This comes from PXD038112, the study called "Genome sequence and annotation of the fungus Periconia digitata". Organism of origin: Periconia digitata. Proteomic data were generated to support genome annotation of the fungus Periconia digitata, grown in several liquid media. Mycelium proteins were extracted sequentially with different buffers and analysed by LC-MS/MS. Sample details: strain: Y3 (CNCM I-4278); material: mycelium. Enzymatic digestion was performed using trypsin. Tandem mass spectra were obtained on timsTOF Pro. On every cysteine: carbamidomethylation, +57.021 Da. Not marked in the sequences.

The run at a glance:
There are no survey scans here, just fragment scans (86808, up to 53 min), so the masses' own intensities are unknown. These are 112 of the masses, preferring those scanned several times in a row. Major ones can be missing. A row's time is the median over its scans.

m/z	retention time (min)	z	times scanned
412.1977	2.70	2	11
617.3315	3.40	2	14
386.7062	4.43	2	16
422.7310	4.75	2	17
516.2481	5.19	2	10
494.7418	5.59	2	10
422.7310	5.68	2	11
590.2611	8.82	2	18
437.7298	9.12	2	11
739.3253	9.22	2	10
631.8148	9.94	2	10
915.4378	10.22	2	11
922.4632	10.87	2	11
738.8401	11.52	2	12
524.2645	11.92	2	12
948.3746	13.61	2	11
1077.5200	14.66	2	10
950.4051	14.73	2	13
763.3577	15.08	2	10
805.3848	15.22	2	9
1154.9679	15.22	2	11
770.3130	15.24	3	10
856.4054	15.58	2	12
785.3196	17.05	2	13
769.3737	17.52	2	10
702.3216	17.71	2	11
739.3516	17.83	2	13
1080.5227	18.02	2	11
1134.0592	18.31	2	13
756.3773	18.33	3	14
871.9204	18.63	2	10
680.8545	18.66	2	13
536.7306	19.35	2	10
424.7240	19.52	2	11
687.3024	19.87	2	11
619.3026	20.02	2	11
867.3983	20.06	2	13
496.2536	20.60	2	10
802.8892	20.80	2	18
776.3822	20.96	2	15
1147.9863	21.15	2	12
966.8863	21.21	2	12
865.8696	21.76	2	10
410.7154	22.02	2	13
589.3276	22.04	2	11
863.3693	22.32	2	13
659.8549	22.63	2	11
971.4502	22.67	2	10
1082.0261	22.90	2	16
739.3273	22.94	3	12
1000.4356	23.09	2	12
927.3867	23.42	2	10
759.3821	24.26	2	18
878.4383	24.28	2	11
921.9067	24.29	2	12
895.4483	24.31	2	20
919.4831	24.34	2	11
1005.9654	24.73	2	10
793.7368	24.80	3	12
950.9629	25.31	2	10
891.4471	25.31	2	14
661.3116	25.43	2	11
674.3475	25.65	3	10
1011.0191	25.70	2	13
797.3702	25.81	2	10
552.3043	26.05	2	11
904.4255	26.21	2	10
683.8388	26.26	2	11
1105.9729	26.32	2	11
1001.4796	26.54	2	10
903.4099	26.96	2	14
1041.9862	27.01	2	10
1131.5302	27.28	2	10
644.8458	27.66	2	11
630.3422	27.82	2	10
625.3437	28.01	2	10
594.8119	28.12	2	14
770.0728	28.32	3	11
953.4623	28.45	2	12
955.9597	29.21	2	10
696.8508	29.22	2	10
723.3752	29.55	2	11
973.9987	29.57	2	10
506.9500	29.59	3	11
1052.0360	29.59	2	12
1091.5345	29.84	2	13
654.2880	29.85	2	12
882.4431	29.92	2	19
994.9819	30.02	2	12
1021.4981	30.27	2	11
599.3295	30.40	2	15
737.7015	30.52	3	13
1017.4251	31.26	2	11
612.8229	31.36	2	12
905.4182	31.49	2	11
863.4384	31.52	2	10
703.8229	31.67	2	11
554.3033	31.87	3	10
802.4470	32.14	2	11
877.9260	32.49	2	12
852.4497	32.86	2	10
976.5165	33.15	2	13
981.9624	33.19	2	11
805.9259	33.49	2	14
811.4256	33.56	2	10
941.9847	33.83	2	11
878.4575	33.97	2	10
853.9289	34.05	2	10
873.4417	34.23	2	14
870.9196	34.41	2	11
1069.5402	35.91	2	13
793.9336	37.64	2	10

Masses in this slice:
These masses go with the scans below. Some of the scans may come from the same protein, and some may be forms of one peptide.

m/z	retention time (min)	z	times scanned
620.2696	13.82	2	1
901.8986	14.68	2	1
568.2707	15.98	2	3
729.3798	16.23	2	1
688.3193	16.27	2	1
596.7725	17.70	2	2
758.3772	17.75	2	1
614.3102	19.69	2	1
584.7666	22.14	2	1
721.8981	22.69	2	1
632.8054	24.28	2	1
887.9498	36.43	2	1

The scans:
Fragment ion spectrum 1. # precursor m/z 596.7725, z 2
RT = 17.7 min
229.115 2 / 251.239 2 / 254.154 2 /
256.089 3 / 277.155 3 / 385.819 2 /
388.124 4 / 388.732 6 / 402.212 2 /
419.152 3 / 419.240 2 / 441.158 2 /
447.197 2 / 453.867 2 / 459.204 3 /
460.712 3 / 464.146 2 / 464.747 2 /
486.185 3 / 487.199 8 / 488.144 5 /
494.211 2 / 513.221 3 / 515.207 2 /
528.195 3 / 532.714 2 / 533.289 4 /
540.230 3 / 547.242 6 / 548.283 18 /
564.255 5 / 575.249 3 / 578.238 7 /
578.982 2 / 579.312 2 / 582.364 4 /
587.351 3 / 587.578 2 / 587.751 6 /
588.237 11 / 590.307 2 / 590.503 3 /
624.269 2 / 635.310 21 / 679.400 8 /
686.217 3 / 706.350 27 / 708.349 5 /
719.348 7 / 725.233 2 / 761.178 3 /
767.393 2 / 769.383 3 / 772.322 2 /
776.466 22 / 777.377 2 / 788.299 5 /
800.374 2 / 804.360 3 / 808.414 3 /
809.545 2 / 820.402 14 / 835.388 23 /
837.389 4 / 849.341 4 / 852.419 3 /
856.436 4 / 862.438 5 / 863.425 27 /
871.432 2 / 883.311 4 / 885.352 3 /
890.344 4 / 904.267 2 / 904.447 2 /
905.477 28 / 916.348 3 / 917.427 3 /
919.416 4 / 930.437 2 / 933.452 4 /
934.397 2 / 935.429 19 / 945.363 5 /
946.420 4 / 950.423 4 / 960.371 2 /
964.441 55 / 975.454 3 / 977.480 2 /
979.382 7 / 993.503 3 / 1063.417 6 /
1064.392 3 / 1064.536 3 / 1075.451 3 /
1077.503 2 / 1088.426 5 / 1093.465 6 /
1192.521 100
Sequence: VEEEASEMLR (secure)
Protein: Uncharacterized protein (PDIGIT_LOCUS9259, A0A9W4UK55)
Ion assignments: b2 = 229.115; y3-NH3 = 402.212; y3 = 419.240; a4 = 459.204; b4 = 487.199; b5-H2O = 540.230; y9^2 = 547.242; y4 = 548.283; y5 = 635.310; y6 = 706.350; y7 = 835.388; y8-H2O = 946.420; y8 = 964.441; y9-H2O = 1075.451; y9 = 1093.465

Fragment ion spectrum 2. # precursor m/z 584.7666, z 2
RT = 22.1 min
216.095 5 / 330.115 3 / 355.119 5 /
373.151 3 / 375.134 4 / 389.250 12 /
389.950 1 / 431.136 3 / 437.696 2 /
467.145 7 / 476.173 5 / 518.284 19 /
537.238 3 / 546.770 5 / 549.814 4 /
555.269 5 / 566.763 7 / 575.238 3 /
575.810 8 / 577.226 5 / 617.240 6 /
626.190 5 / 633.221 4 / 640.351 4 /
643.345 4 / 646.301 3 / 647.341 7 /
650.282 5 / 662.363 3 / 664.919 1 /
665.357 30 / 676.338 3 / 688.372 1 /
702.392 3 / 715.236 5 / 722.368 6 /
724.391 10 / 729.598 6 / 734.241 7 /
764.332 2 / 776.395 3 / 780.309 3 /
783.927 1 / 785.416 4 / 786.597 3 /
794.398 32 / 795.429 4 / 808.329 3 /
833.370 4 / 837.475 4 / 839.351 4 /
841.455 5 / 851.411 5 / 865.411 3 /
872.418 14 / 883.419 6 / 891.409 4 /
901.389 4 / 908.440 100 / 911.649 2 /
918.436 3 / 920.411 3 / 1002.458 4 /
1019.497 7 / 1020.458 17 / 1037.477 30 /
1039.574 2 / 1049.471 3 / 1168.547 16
Sequence: MENEFETLR (secure)
Protein: Uncharacterized protein (PDIGIT_LOCUS9259, A0A9W4UK55)
Ion assignments: b3 = 375.134; y3 = 389.250; y4 = 518.284; b5-H2O = 633.221; y5-H2O = 647.341; y5 = 665.357; y6-H2O = 776.395; y6 = 794.398; y7-NH3 = 891.409; y7 = 908.440; y8-H2O = 1019.497; y8-NH3 = 1020.458; y8 = 1037.477

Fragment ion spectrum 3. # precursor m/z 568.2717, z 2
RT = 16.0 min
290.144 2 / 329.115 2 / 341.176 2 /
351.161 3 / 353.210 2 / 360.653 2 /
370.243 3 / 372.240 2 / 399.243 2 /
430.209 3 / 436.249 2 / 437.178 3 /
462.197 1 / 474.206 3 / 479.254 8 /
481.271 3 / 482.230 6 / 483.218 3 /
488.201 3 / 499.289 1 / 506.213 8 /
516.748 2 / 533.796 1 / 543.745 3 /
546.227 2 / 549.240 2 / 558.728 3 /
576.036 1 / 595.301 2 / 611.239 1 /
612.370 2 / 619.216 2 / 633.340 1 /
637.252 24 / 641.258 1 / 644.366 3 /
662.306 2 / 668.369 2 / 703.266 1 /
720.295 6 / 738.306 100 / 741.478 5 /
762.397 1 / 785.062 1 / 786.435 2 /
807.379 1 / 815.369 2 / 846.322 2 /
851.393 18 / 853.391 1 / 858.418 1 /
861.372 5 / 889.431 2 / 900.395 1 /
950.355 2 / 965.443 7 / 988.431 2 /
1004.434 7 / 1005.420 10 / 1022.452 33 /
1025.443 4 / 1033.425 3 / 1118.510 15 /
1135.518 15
Sequence: IGNITMSEDR (secure)
Protein: Uncharacterized protein (PDIGIT_LOCUS9259, A0A9W4UK55)
Ion assignments: y2 = 290.144; y6-H2O^2 = 360.653; b5-H2O = 481.271; y8^2 = 483.218; y4-H2O = 488.201; b5 = 499.289; y4 = 506.213; y5 = 637.252; y6-H2O = 720.295; y6 = 738.306; y7 = 851.393; y8 = 965.443; y9-H2O = 1004.434; y9-NH3 = 1005.420; y9 = 1022.452

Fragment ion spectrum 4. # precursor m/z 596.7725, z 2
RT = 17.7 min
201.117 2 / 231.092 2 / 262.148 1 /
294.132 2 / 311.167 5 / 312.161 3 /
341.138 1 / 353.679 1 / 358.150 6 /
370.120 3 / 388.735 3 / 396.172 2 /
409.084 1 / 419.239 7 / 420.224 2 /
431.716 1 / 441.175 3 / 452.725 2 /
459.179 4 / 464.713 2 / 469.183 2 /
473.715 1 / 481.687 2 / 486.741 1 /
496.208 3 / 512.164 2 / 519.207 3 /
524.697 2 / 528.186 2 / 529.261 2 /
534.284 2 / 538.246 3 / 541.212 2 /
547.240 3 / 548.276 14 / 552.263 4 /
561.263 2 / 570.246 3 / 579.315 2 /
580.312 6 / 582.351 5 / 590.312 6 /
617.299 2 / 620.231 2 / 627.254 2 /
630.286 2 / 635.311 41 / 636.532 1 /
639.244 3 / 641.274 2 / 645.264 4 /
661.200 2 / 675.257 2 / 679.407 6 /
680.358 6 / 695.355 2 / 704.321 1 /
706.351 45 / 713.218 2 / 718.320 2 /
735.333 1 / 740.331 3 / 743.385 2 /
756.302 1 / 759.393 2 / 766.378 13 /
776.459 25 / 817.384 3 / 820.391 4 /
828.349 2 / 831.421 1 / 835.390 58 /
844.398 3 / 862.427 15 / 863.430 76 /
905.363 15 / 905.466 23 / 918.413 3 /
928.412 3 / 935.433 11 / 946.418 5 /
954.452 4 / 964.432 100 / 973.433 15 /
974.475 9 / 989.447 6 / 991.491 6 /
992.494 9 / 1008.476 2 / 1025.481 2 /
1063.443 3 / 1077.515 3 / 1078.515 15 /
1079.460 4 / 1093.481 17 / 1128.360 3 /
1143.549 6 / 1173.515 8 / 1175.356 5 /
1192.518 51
The same precursor as scan 1 and at about the same time. Recurring here: scan 1's y3, y4, y5, y6, y7, y8, y9 and y9^2.
Sequence: VEEEASEMLR (secure)
Protein: Uncharacterized protein (PDIGIT_LOCUS9259, A0A9W4UK55)
Ion assignments: y6^2 = 353.679; y3 = 419.239; b4-H2O = 469.183; y8-H2O^2 = 473.715; y9^2 = 547.240; y4 = 548.276; y5-H2O = 617.299; b6-H2O = 627.254; y5 = 635.311; b6 = 645.264; y6 = 706.351; b7-H2O = 756.302; y7-H2O = 817.384; y7 = 835.390; b8 = 905.363; y8-H2O = 946.418; y8 = 964.432; y9 = 1093.481

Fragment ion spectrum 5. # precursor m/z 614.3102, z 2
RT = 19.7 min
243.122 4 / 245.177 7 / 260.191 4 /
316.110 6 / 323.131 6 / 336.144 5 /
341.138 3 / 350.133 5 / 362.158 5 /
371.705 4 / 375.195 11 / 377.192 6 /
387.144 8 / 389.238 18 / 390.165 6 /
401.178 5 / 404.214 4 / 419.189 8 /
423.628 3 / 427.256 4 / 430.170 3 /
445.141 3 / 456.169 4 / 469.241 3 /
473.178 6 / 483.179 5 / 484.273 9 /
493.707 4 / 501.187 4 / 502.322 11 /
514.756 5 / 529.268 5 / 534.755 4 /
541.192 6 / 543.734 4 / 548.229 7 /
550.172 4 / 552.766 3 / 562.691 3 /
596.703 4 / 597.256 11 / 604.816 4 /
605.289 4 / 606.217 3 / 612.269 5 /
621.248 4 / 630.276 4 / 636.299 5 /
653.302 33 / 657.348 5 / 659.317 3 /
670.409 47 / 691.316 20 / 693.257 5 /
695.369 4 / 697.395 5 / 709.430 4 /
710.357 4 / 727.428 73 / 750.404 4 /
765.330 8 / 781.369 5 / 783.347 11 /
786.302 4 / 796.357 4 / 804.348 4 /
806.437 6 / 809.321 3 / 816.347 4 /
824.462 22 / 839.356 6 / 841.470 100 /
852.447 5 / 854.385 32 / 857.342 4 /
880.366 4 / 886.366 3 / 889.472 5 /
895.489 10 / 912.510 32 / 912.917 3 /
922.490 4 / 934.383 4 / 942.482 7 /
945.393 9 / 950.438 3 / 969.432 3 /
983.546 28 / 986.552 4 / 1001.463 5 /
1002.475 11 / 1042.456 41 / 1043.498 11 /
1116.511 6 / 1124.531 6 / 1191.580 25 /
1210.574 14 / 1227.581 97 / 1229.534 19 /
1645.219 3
Sequence: EDAANGPAIEIK (secure)
Protein: Pet127-domain-containing protein (PDIGIT_LOCUS6447, A0A9W4XIP8)
Ion assignments: y2 = 260.191; b3 = 316.110; b4 = 387.144; y3 = 389.238; b5-H2O = 483.179; b5 = 501.187; y4 = 502.322; b6-NH3 = 541.192; y6 = 670.409; y7-H2O = 709.430; y7 = 727.428; y8-NH3 = 824.462; y8 = 841.470; y9-NH3 = 895.489; y9 = 912.510; y10 = 983.546

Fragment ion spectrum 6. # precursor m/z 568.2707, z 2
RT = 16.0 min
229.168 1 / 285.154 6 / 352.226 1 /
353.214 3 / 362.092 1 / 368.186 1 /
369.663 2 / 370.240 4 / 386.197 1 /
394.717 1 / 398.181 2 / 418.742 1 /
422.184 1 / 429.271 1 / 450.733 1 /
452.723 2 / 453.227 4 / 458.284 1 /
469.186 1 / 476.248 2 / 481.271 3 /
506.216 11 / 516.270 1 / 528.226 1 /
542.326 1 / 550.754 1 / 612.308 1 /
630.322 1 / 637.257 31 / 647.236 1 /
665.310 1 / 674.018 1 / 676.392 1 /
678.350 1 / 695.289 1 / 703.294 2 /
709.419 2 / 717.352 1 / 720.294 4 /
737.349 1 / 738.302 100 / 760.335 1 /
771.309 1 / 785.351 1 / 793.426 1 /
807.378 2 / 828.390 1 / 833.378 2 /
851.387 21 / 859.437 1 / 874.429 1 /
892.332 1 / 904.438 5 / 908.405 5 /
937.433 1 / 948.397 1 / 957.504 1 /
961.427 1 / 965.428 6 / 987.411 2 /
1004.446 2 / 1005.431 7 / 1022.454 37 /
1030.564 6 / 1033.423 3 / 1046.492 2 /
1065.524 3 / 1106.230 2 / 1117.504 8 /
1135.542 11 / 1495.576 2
The same precursor as scan 3 and at about the same time. The peaks in common include that scan's y4, y5, y6, y7, y8 and y9.
Sequence: IGNITMSEDR (secure)
Protein: Uncharacterized protein (PDIGIT_LOCUS9259, A0A9W4UK55)
Ion assignments: b3 = 285.154; b5-H2O = 481.271; y4 = 506.216; b6-H2O = 612.308; b6 = 630.322; y5 = 637.257; b7 = 717.352; y6-H2O = 720.294; y6 = 738.302; b8-H2O = 828.390; y7-H2O = 833.378; y7 = 851.387; y8-NH3 = 948.397; b9 = 961.427; y8 = 965.428; y9-H2O = 1004.446; y9-NH3 = 1005.431; y9 = 1022.454

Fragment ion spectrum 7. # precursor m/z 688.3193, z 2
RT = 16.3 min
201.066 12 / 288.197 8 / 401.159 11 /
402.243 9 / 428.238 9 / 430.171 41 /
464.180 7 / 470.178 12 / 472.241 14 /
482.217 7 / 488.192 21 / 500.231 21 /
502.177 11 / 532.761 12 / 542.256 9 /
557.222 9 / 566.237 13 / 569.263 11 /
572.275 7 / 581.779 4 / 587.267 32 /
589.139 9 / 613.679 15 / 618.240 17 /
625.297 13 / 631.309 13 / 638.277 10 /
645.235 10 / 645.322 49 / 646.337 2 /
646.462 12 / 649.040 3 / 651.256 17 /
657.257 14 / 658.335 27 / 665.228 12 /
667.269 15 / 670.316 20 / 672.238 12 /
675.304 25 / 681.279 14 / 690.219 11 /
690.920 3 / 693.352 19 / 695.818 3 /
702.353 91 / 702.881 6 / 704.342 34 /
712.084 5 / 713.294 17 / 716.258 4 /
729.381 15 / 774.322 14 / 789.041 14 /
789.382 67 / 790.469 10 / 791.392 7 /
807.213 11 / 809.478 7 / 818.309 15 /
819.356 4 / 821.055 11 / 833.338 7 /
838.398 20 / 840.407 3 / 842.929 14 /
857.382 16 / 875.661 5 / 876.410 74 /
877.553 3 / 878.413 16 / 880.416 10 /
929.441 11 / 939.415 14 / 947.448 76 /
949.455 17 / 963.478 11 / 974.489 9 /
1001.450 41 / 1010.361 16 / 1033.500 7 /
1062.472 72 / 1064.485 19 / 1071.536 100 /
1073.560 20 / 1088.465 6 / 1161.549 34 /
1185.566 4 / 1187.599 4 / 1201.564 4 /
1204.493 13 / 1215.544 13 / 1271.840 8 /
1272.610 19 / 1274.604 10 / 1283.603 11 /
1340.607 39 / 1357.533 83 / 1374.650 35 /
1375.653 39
Sequence: DVVDASSGGEGNLR (secure)
Protein: Cell division cycle protein 123 homolog (PDIGIT_LOCUS6703, A0A9W4UCT5)
Ion assignments: y2 = 288.197; y3 = 402.243; b5-H2O = 482.217; b5 = 500.231; b6-H2O = 569.263; y12-H2O^2 = 572.275; b6 = 587.267; y6 = 645.322; y7 = 702.353; b8-H2O = 713.294; y8 = 789.382; y9 = 876.410; y10-H2O = 929.441; y10 = 947.448; y11 = 1062.472; y12 = 1161.549

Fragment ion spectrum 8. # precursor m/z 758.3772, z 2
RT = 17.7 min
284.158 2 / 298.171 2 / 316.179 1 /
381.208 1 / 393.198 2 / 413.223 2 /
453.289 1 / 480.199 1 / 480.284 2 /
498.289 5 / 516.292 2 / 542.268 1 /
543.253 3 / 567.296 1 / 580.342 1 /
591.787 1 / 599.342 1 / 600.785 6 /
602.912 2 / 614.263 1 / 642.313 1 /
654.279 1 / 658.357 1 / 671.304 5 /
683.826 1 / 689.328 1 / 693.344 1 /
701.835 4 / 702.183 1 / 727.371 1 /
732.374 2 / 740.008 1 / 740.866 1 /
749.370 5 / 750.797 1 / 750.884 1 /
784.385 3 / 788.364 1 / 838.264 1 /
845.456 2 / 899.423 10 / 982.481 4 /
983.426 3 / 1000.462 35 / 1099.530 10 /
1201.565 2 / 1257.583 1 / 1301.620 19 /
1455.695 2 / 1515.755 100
Sequence: LTTTVTDLEETHR (secure)
Protein: Uncharacterized protein (PDIGIT_LOCUS9259, A0A9W4UK55)
Ion assignments: b3-H2O = 298.171; b3 = 316.179; y3 = 413.223; b5-H2O = 498.289; b5 = 516.292; y4 = 542.268; y10-H2O^2 = 591.787; b6-H2O = 599.342; y10^2 = 600.785; y11-H2O^2 = 642.313; y5-NH3 = 654.279; y5 = 671.304; y12^2 = 701.835; b7 = 732.374; precursor-H2O^2 = 749.370; y6 = 784.385; b8 = 845.456; y7 = 899.423; y8-NH3 = 983.426; y8 = 1000.462; y9 = 1099.530; y11 = 1301.620; precursor = 1515.755

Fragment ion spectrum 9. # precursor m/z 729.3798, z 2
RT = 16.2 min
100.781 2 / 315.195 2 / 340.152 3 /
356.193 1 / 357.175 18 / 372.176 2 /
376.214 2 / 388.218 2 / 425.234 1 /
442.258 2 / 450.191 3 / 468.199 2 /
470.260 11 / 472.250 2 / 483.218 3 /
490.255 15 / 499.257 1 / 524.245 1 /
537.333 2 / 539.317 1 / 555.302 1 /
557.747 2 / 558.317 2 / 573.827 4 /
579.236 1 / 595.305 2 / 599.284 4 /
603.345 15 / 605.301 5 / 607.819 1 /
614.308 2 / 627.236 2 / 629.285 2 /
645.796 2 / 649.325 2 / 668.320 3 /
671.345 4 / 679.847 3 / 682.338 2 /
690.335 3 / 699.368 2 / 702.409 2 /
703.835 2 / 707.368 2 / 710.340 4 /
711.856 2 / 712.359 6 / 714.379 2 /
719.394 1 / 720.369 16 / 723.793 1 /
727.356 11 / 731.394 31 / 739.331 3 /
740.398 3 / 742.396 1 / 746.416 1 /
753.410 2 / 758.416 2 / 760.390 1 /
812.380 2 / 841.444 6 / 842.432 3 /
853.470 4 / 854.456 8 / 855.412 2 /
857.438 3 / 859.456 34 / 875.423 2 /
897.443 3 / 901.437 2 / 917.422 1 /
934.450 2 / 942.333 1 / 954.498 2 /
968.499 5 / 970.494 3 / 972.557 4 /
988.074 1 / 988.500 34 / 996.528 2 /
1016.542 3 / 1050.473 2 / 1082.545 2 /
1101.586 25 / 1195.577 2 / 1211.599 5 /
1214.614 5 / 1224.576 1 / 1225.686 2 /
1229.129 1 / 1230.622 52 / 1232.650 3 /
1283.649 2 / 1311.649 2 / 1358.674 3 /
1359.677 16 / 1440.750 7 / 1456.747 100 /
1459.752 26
Sequence: VQELEQQLNQTK (secure)
Protein: Uncharacterized protein (PDIGIT_LOCUS9259, A0A9W4UK55)
Ion assignments: b3-NH3 = 340.152; QLN internal = 356.193; b3 = 357.175; ELE internal = 372.176; y3 = 376.214; b4 = 470.260; y4-H2O = 472.250; y4 = 490.255; y5 = 603.345; y11^2 = 679.847; a6 = 699.368; b6-NH3 = 710.340; y6-NH3 = 714.379; precursor-H2O^2 = 720.369; b6 = 727.356; y6 = 731.394; y7-H2O = 841.444; y7-NH3 = 842.432; b7 = 855.412; y7 = 859.456; b8 = 968.499; y8-H2O = 970.494; y8 = 988.500; b9 = 1082.545; y9 = 1101.586; y10 = 1230.622; a11 = 1283.649; b11 = 1311.649; y11 = 1358.674

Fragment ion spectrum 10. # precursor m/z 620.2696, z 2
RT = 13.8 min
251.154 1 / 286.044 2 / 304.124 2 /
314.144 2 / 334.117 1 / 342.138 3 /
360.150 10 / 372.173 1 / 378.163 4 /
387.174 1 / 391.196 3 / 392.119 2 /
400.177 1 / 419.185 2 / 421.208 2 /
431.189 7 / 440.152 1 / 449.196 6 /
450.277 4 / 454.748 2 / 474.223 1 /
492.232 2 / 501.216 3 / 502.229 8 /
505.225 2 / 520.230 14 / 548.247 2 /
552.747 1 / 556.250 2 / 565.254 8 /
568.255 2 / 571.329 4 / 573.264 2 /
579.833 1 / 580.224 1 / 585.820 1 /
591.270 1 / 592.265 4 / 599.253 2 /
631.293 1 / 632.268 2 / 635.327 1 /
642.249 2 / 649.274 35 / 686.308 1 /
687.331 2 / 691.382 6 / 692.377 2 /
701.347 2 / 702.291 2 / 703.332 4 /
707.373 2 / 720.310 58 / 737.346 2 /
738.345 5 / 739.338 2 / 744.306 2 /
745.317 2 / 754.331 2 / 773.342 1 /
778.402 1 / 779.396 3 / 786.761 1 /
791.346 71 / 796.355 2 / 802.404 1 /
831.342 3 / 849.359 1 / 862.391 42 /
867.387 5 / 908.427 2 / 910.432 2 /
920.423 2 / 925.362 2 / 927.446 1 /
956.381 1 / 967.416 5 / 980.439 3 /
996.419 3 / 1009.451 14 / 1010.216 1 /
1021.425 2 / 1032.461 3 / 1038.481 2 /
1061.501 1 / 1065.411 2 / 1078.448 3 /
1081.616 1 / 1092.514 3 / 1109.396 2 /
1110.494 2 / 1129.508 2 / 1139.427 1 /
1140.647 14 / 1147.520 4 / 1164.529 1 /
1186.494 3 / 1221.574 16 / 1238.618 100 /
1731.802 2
Sequence: ETFAAAEEDTR (secure)
Protein: Uncharacterized protein (PDIGIT_LOCUS9259, A0A9W4UK55)
Ion assignments: b3-H2O = 360.150; b3 = 378.163; y7-H2O^2 = 387.174; y3 = 391.196; b4-H2O = 431.189; b4 = 449.196; b5-H2O = 502.229; y9^2 = 505.225; b5 = 520.230; b6-H2O = 573.264; b6 = 591.270; y5 = 649.274; b7-H2O = 702.291; b7 = 720.310; y7-H2O = 773.342; y7 = 791.346; b8-H2O = 831.342; b8 = 849.359; y8 = 862.391; y9 = 1009.451; b10 = 1065.411; y10-H2O = 1092.514; y10 = 1110.494

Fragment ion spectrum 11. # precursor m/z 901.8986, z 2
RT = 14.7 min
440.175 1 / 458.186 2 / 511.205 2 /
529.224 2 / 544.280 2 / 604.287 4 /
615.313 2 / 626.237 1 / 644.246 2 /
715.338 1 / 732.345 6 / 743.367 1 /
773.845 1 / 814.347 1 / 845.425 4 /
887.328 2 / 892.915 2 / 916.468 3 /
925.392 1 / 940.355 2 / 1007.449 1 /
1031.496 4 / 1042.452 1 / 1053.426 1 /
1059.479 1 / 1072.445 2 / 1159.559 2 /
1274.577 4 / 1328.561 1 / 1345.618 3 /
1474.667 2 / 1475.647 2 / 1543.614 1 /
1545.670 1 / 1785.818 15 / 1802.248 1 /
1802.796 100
Sequence: EQAEADQDALQEEAQK (secure)
Protein: Uncharacterized protein (PDIGIT_LOCUS9259, A0A9W4UK55)
Ion assignments: b4-H2O = 440.175; b4 = 458.186; b5-H2O = 511.205; b5 = 529.224; y5 = 604.287; b6-H2O = 626.237; b6 = 644.246; y6-NH3 = 715.338; y6 = 732.345; y7 = 845.425; b8 = 887.328; precursor-H2O^2 = 892.915; y8 = 916.468; b9-H2O = 940.355; y9 = 1031.496; b10-H2O = 1053.426; y10 = 1159.559; y11 = 1274.577; b12 = 1328.561; y12 = 1345.618; y13 = 1474.667; y14 = 1545.670; precursor = 1802.796

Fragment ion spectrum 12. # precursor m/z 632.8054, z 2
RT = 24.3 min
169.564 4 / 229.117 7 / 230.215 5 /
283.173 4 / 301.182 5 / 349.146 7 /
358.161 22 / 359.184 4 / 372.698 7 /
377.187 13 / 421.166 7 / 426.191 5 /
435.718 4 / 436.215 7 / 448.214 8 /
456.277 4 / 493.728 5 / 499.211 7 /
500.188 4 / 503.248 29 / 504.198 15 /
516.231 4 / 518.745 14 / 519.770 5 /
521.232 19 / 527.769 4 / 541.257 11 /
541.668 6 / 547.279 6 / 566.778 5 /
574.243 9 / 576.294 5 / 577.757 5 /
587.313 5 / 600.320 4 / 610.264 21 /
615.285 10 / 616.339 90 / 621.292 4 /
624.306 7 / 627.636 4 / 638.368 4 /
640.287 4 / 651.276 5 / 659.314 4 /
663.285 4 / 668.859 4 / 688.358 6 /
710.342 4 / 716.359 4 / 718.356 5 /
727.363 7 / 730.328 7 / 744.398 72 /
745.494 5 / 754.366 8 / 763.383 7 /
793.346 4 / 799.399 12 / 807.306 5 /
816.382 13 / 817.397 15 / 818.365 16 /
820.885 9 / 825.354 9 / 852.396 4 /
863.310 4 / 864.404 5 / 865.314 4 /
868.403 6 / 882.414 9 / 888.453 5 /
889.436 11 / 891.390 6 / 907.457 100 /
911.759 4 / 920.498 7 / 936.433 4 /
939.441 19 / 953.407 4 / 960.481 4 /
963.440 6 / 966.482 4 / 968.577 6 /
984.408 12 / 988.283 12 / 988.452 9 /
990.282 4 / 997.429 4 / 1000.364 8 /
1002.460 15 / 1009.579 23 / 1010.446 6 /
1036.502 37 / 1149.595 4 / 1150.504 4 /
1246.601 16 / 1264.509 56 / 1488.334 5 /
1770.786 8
Sequence: DLEYQLEAQR (secure)
Protein: Uncharacterized protein (PDIGIT_LOCUS9259, A0A9W4UK55)
Ion assignments: b2 = 229.117; b3 = 358.161; y6^2 = 372.698; y4 = 503.248; b4 = 521.232; y9-NH3^2 = 566.778; y5 = 616.339; precursor-NH3^2 = 624.306; y6-NH3 = 727.363; y6 = 744.398; y7-H2O = 889.436; y7 = 907.457; y8 = 1036.502; y9 = 1149.595

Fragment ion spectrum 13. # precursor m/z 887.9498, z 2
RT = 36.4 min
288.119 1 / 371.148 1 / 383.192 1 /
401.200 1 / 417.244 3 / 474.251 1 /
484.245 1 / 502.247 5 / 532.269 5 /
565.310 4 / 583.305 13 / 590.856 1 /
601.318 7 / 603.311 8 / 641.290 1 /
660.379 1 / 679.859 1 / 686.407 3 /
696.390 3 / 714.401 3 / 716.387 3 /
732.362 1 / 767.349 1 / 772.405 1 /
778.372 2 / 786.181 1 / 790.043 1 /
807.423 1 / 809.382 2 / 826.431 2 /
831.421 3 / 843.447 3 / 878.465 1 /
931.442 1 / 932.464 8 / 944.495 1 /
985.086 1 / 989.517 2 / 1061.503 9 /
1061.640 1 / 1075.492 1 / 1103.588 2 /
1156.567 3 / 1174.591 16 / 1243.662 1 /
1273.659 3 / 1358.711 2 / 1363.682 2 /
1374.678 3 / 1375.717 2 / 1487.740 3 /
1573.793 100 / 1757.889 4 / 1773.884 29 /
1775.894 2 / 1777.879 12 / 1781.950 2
Sequence: ADTITVLETDLADAQAK (secure)
Protein: Uncharacterized protein (PDIGIT_LOCUS9259, A0A9W4UK55)
Ion assignments: b3 = 288.119; b4-H2O = 383.192; b4 = 401.200; y4 = 417.244; a5 = 474.251; b5-H2O = 484.245; b5 = 502.247; y5 = 532.269; b6-H2O = 583.305; b6 = 601.318; y6 = 603.311; a7 = 686.407; b7-H2O = 696.390; b7 = 714.401; y7 = 716.387; y8 = 831.421; b8 = 843.447; y9 = 932.464; b9 = 944.495; y10 = 1061.503; y11-H2O = 1156.567; y11 = 1174.591; b12 = 1243.662; y12 = 1273.659

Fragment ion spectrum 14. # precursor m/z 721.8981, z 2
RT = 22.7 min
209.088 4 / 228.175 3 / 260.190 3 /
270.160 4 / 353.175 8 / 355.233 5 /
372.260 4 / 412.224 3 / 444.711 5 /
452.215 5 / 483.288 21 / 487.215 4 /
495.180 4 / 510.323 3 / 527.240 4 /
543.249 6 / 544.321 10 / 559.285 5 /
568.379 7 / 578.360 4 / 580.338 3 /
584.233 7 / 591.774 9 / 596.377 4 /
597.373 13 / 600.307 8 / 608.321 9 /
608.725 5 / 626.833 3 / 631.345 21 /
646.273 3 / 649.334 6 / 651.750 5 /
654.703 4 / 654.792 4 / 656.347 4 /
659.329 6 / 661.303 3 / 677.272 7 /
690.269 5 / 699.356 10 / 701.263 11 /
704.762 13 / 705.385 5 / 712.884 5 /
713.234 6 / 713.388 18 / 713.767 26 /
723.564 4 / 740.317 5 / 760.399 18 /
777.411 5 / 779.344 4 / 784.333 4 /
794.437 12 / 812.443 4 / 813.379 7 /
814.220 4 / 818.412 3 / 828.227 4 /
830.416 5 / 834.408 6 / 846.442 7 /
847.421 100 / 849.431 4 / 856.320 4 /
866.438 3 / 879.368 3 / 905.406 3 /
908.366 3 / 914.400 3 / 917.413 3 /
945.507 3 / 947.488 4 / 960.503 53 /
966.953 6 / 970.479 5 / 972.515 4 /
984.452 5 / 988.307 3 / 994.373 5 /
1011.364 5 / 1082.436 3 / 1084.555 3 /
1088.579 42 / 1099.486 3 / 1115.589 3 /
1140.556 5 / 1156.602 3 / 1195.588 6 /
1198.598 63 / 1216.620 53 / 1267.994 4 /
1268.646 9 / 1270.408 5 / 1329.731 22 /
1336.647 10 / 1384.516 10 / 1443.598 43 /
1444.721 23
Sequence: LIQQLSESQGALR (secure)
Protein: Uncharacterized protein (PDIGIT_LOCUS9259, A0A9W4UK55)
Ion assignments: b3 = 355.233; b4 = 483.288; y5 = 544.321; a5 = 568.379; b5-H2O = 578.360; b5 = 596.377; y11-NH3^2 = 600.307; y6 = 631.345; y12-H2O^2 = 656.347; precursor-H2O^2 = 712.884; precursor-NH3^2 = 713.388; y7 = 760.399; b7-H2O = 794.437; b7 = 812.443; y8 = 847.421; y9 = 960.503; b10 = 1084.555; y10 = 1088.579; y11-H2O = 1198.598; y11 = 1216.620; y12 = 1329.731

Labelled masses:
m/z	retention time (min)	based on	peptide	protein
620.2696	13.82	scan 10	ETFAAAEEDTR	Uncharacterized protein (A0A9W4UK55)
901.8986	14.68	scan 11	EQAEADQDALQEEAQK	Uncharacterized protein (A0A9W4UK55)
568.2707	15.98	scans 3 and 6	IGNITMSEDR	Uncharacterized protein (A0A9W4UK55)
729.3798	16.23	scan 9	VQELEQQLNQTK	Uncharacterized protein (A0A9W4UK55)
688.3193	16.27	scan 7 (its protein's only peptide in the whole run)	DVVDASSGGEGNLR	Cell division cycle protein 123 homolog (A0A9W4UCT5) (rests on one peptide)
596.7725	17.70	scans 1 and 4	VEEEASEMLR	Uncharacterized protein (A0A9W4UK55)
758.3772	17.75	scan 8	LTTTVTDLEETHR	Uncharacterized protein (A0A9W4UK55)
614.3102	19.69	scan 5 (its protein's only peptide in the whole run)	EDAANGPAIEIK	Pet127-domain-containing protein (A0A9W4XIP8) (rests on one peptide)
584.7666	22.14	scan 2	MENEFETLR	Uncharacterized protein (A0A9W4UK55)
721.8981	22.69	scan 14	LIQQLSESQGALR	Uncharacterized protein (A0A9W4UK55)
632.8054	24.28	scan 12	DLEYQLEAQR	Uncharacterized protein (A0A9W4UK55)
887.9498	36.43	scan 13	ADTITVLETDLADAQAK	Uncharacterized protein (A0A9W4UK55)

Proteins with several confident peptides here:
- Scans 1, 2, 3, 4, 6, 8, 9, 10, 11, 12, 13 and 14: 10 peptides of Uncharacterized protein (PDIGIT_LOCUS9259, A0A9W4UK55). These scans cover residues 213-244, 363-375, 557-569, 621-629, 750-765, 880-896, 911-920 and 994-1004 of its 1119 residues.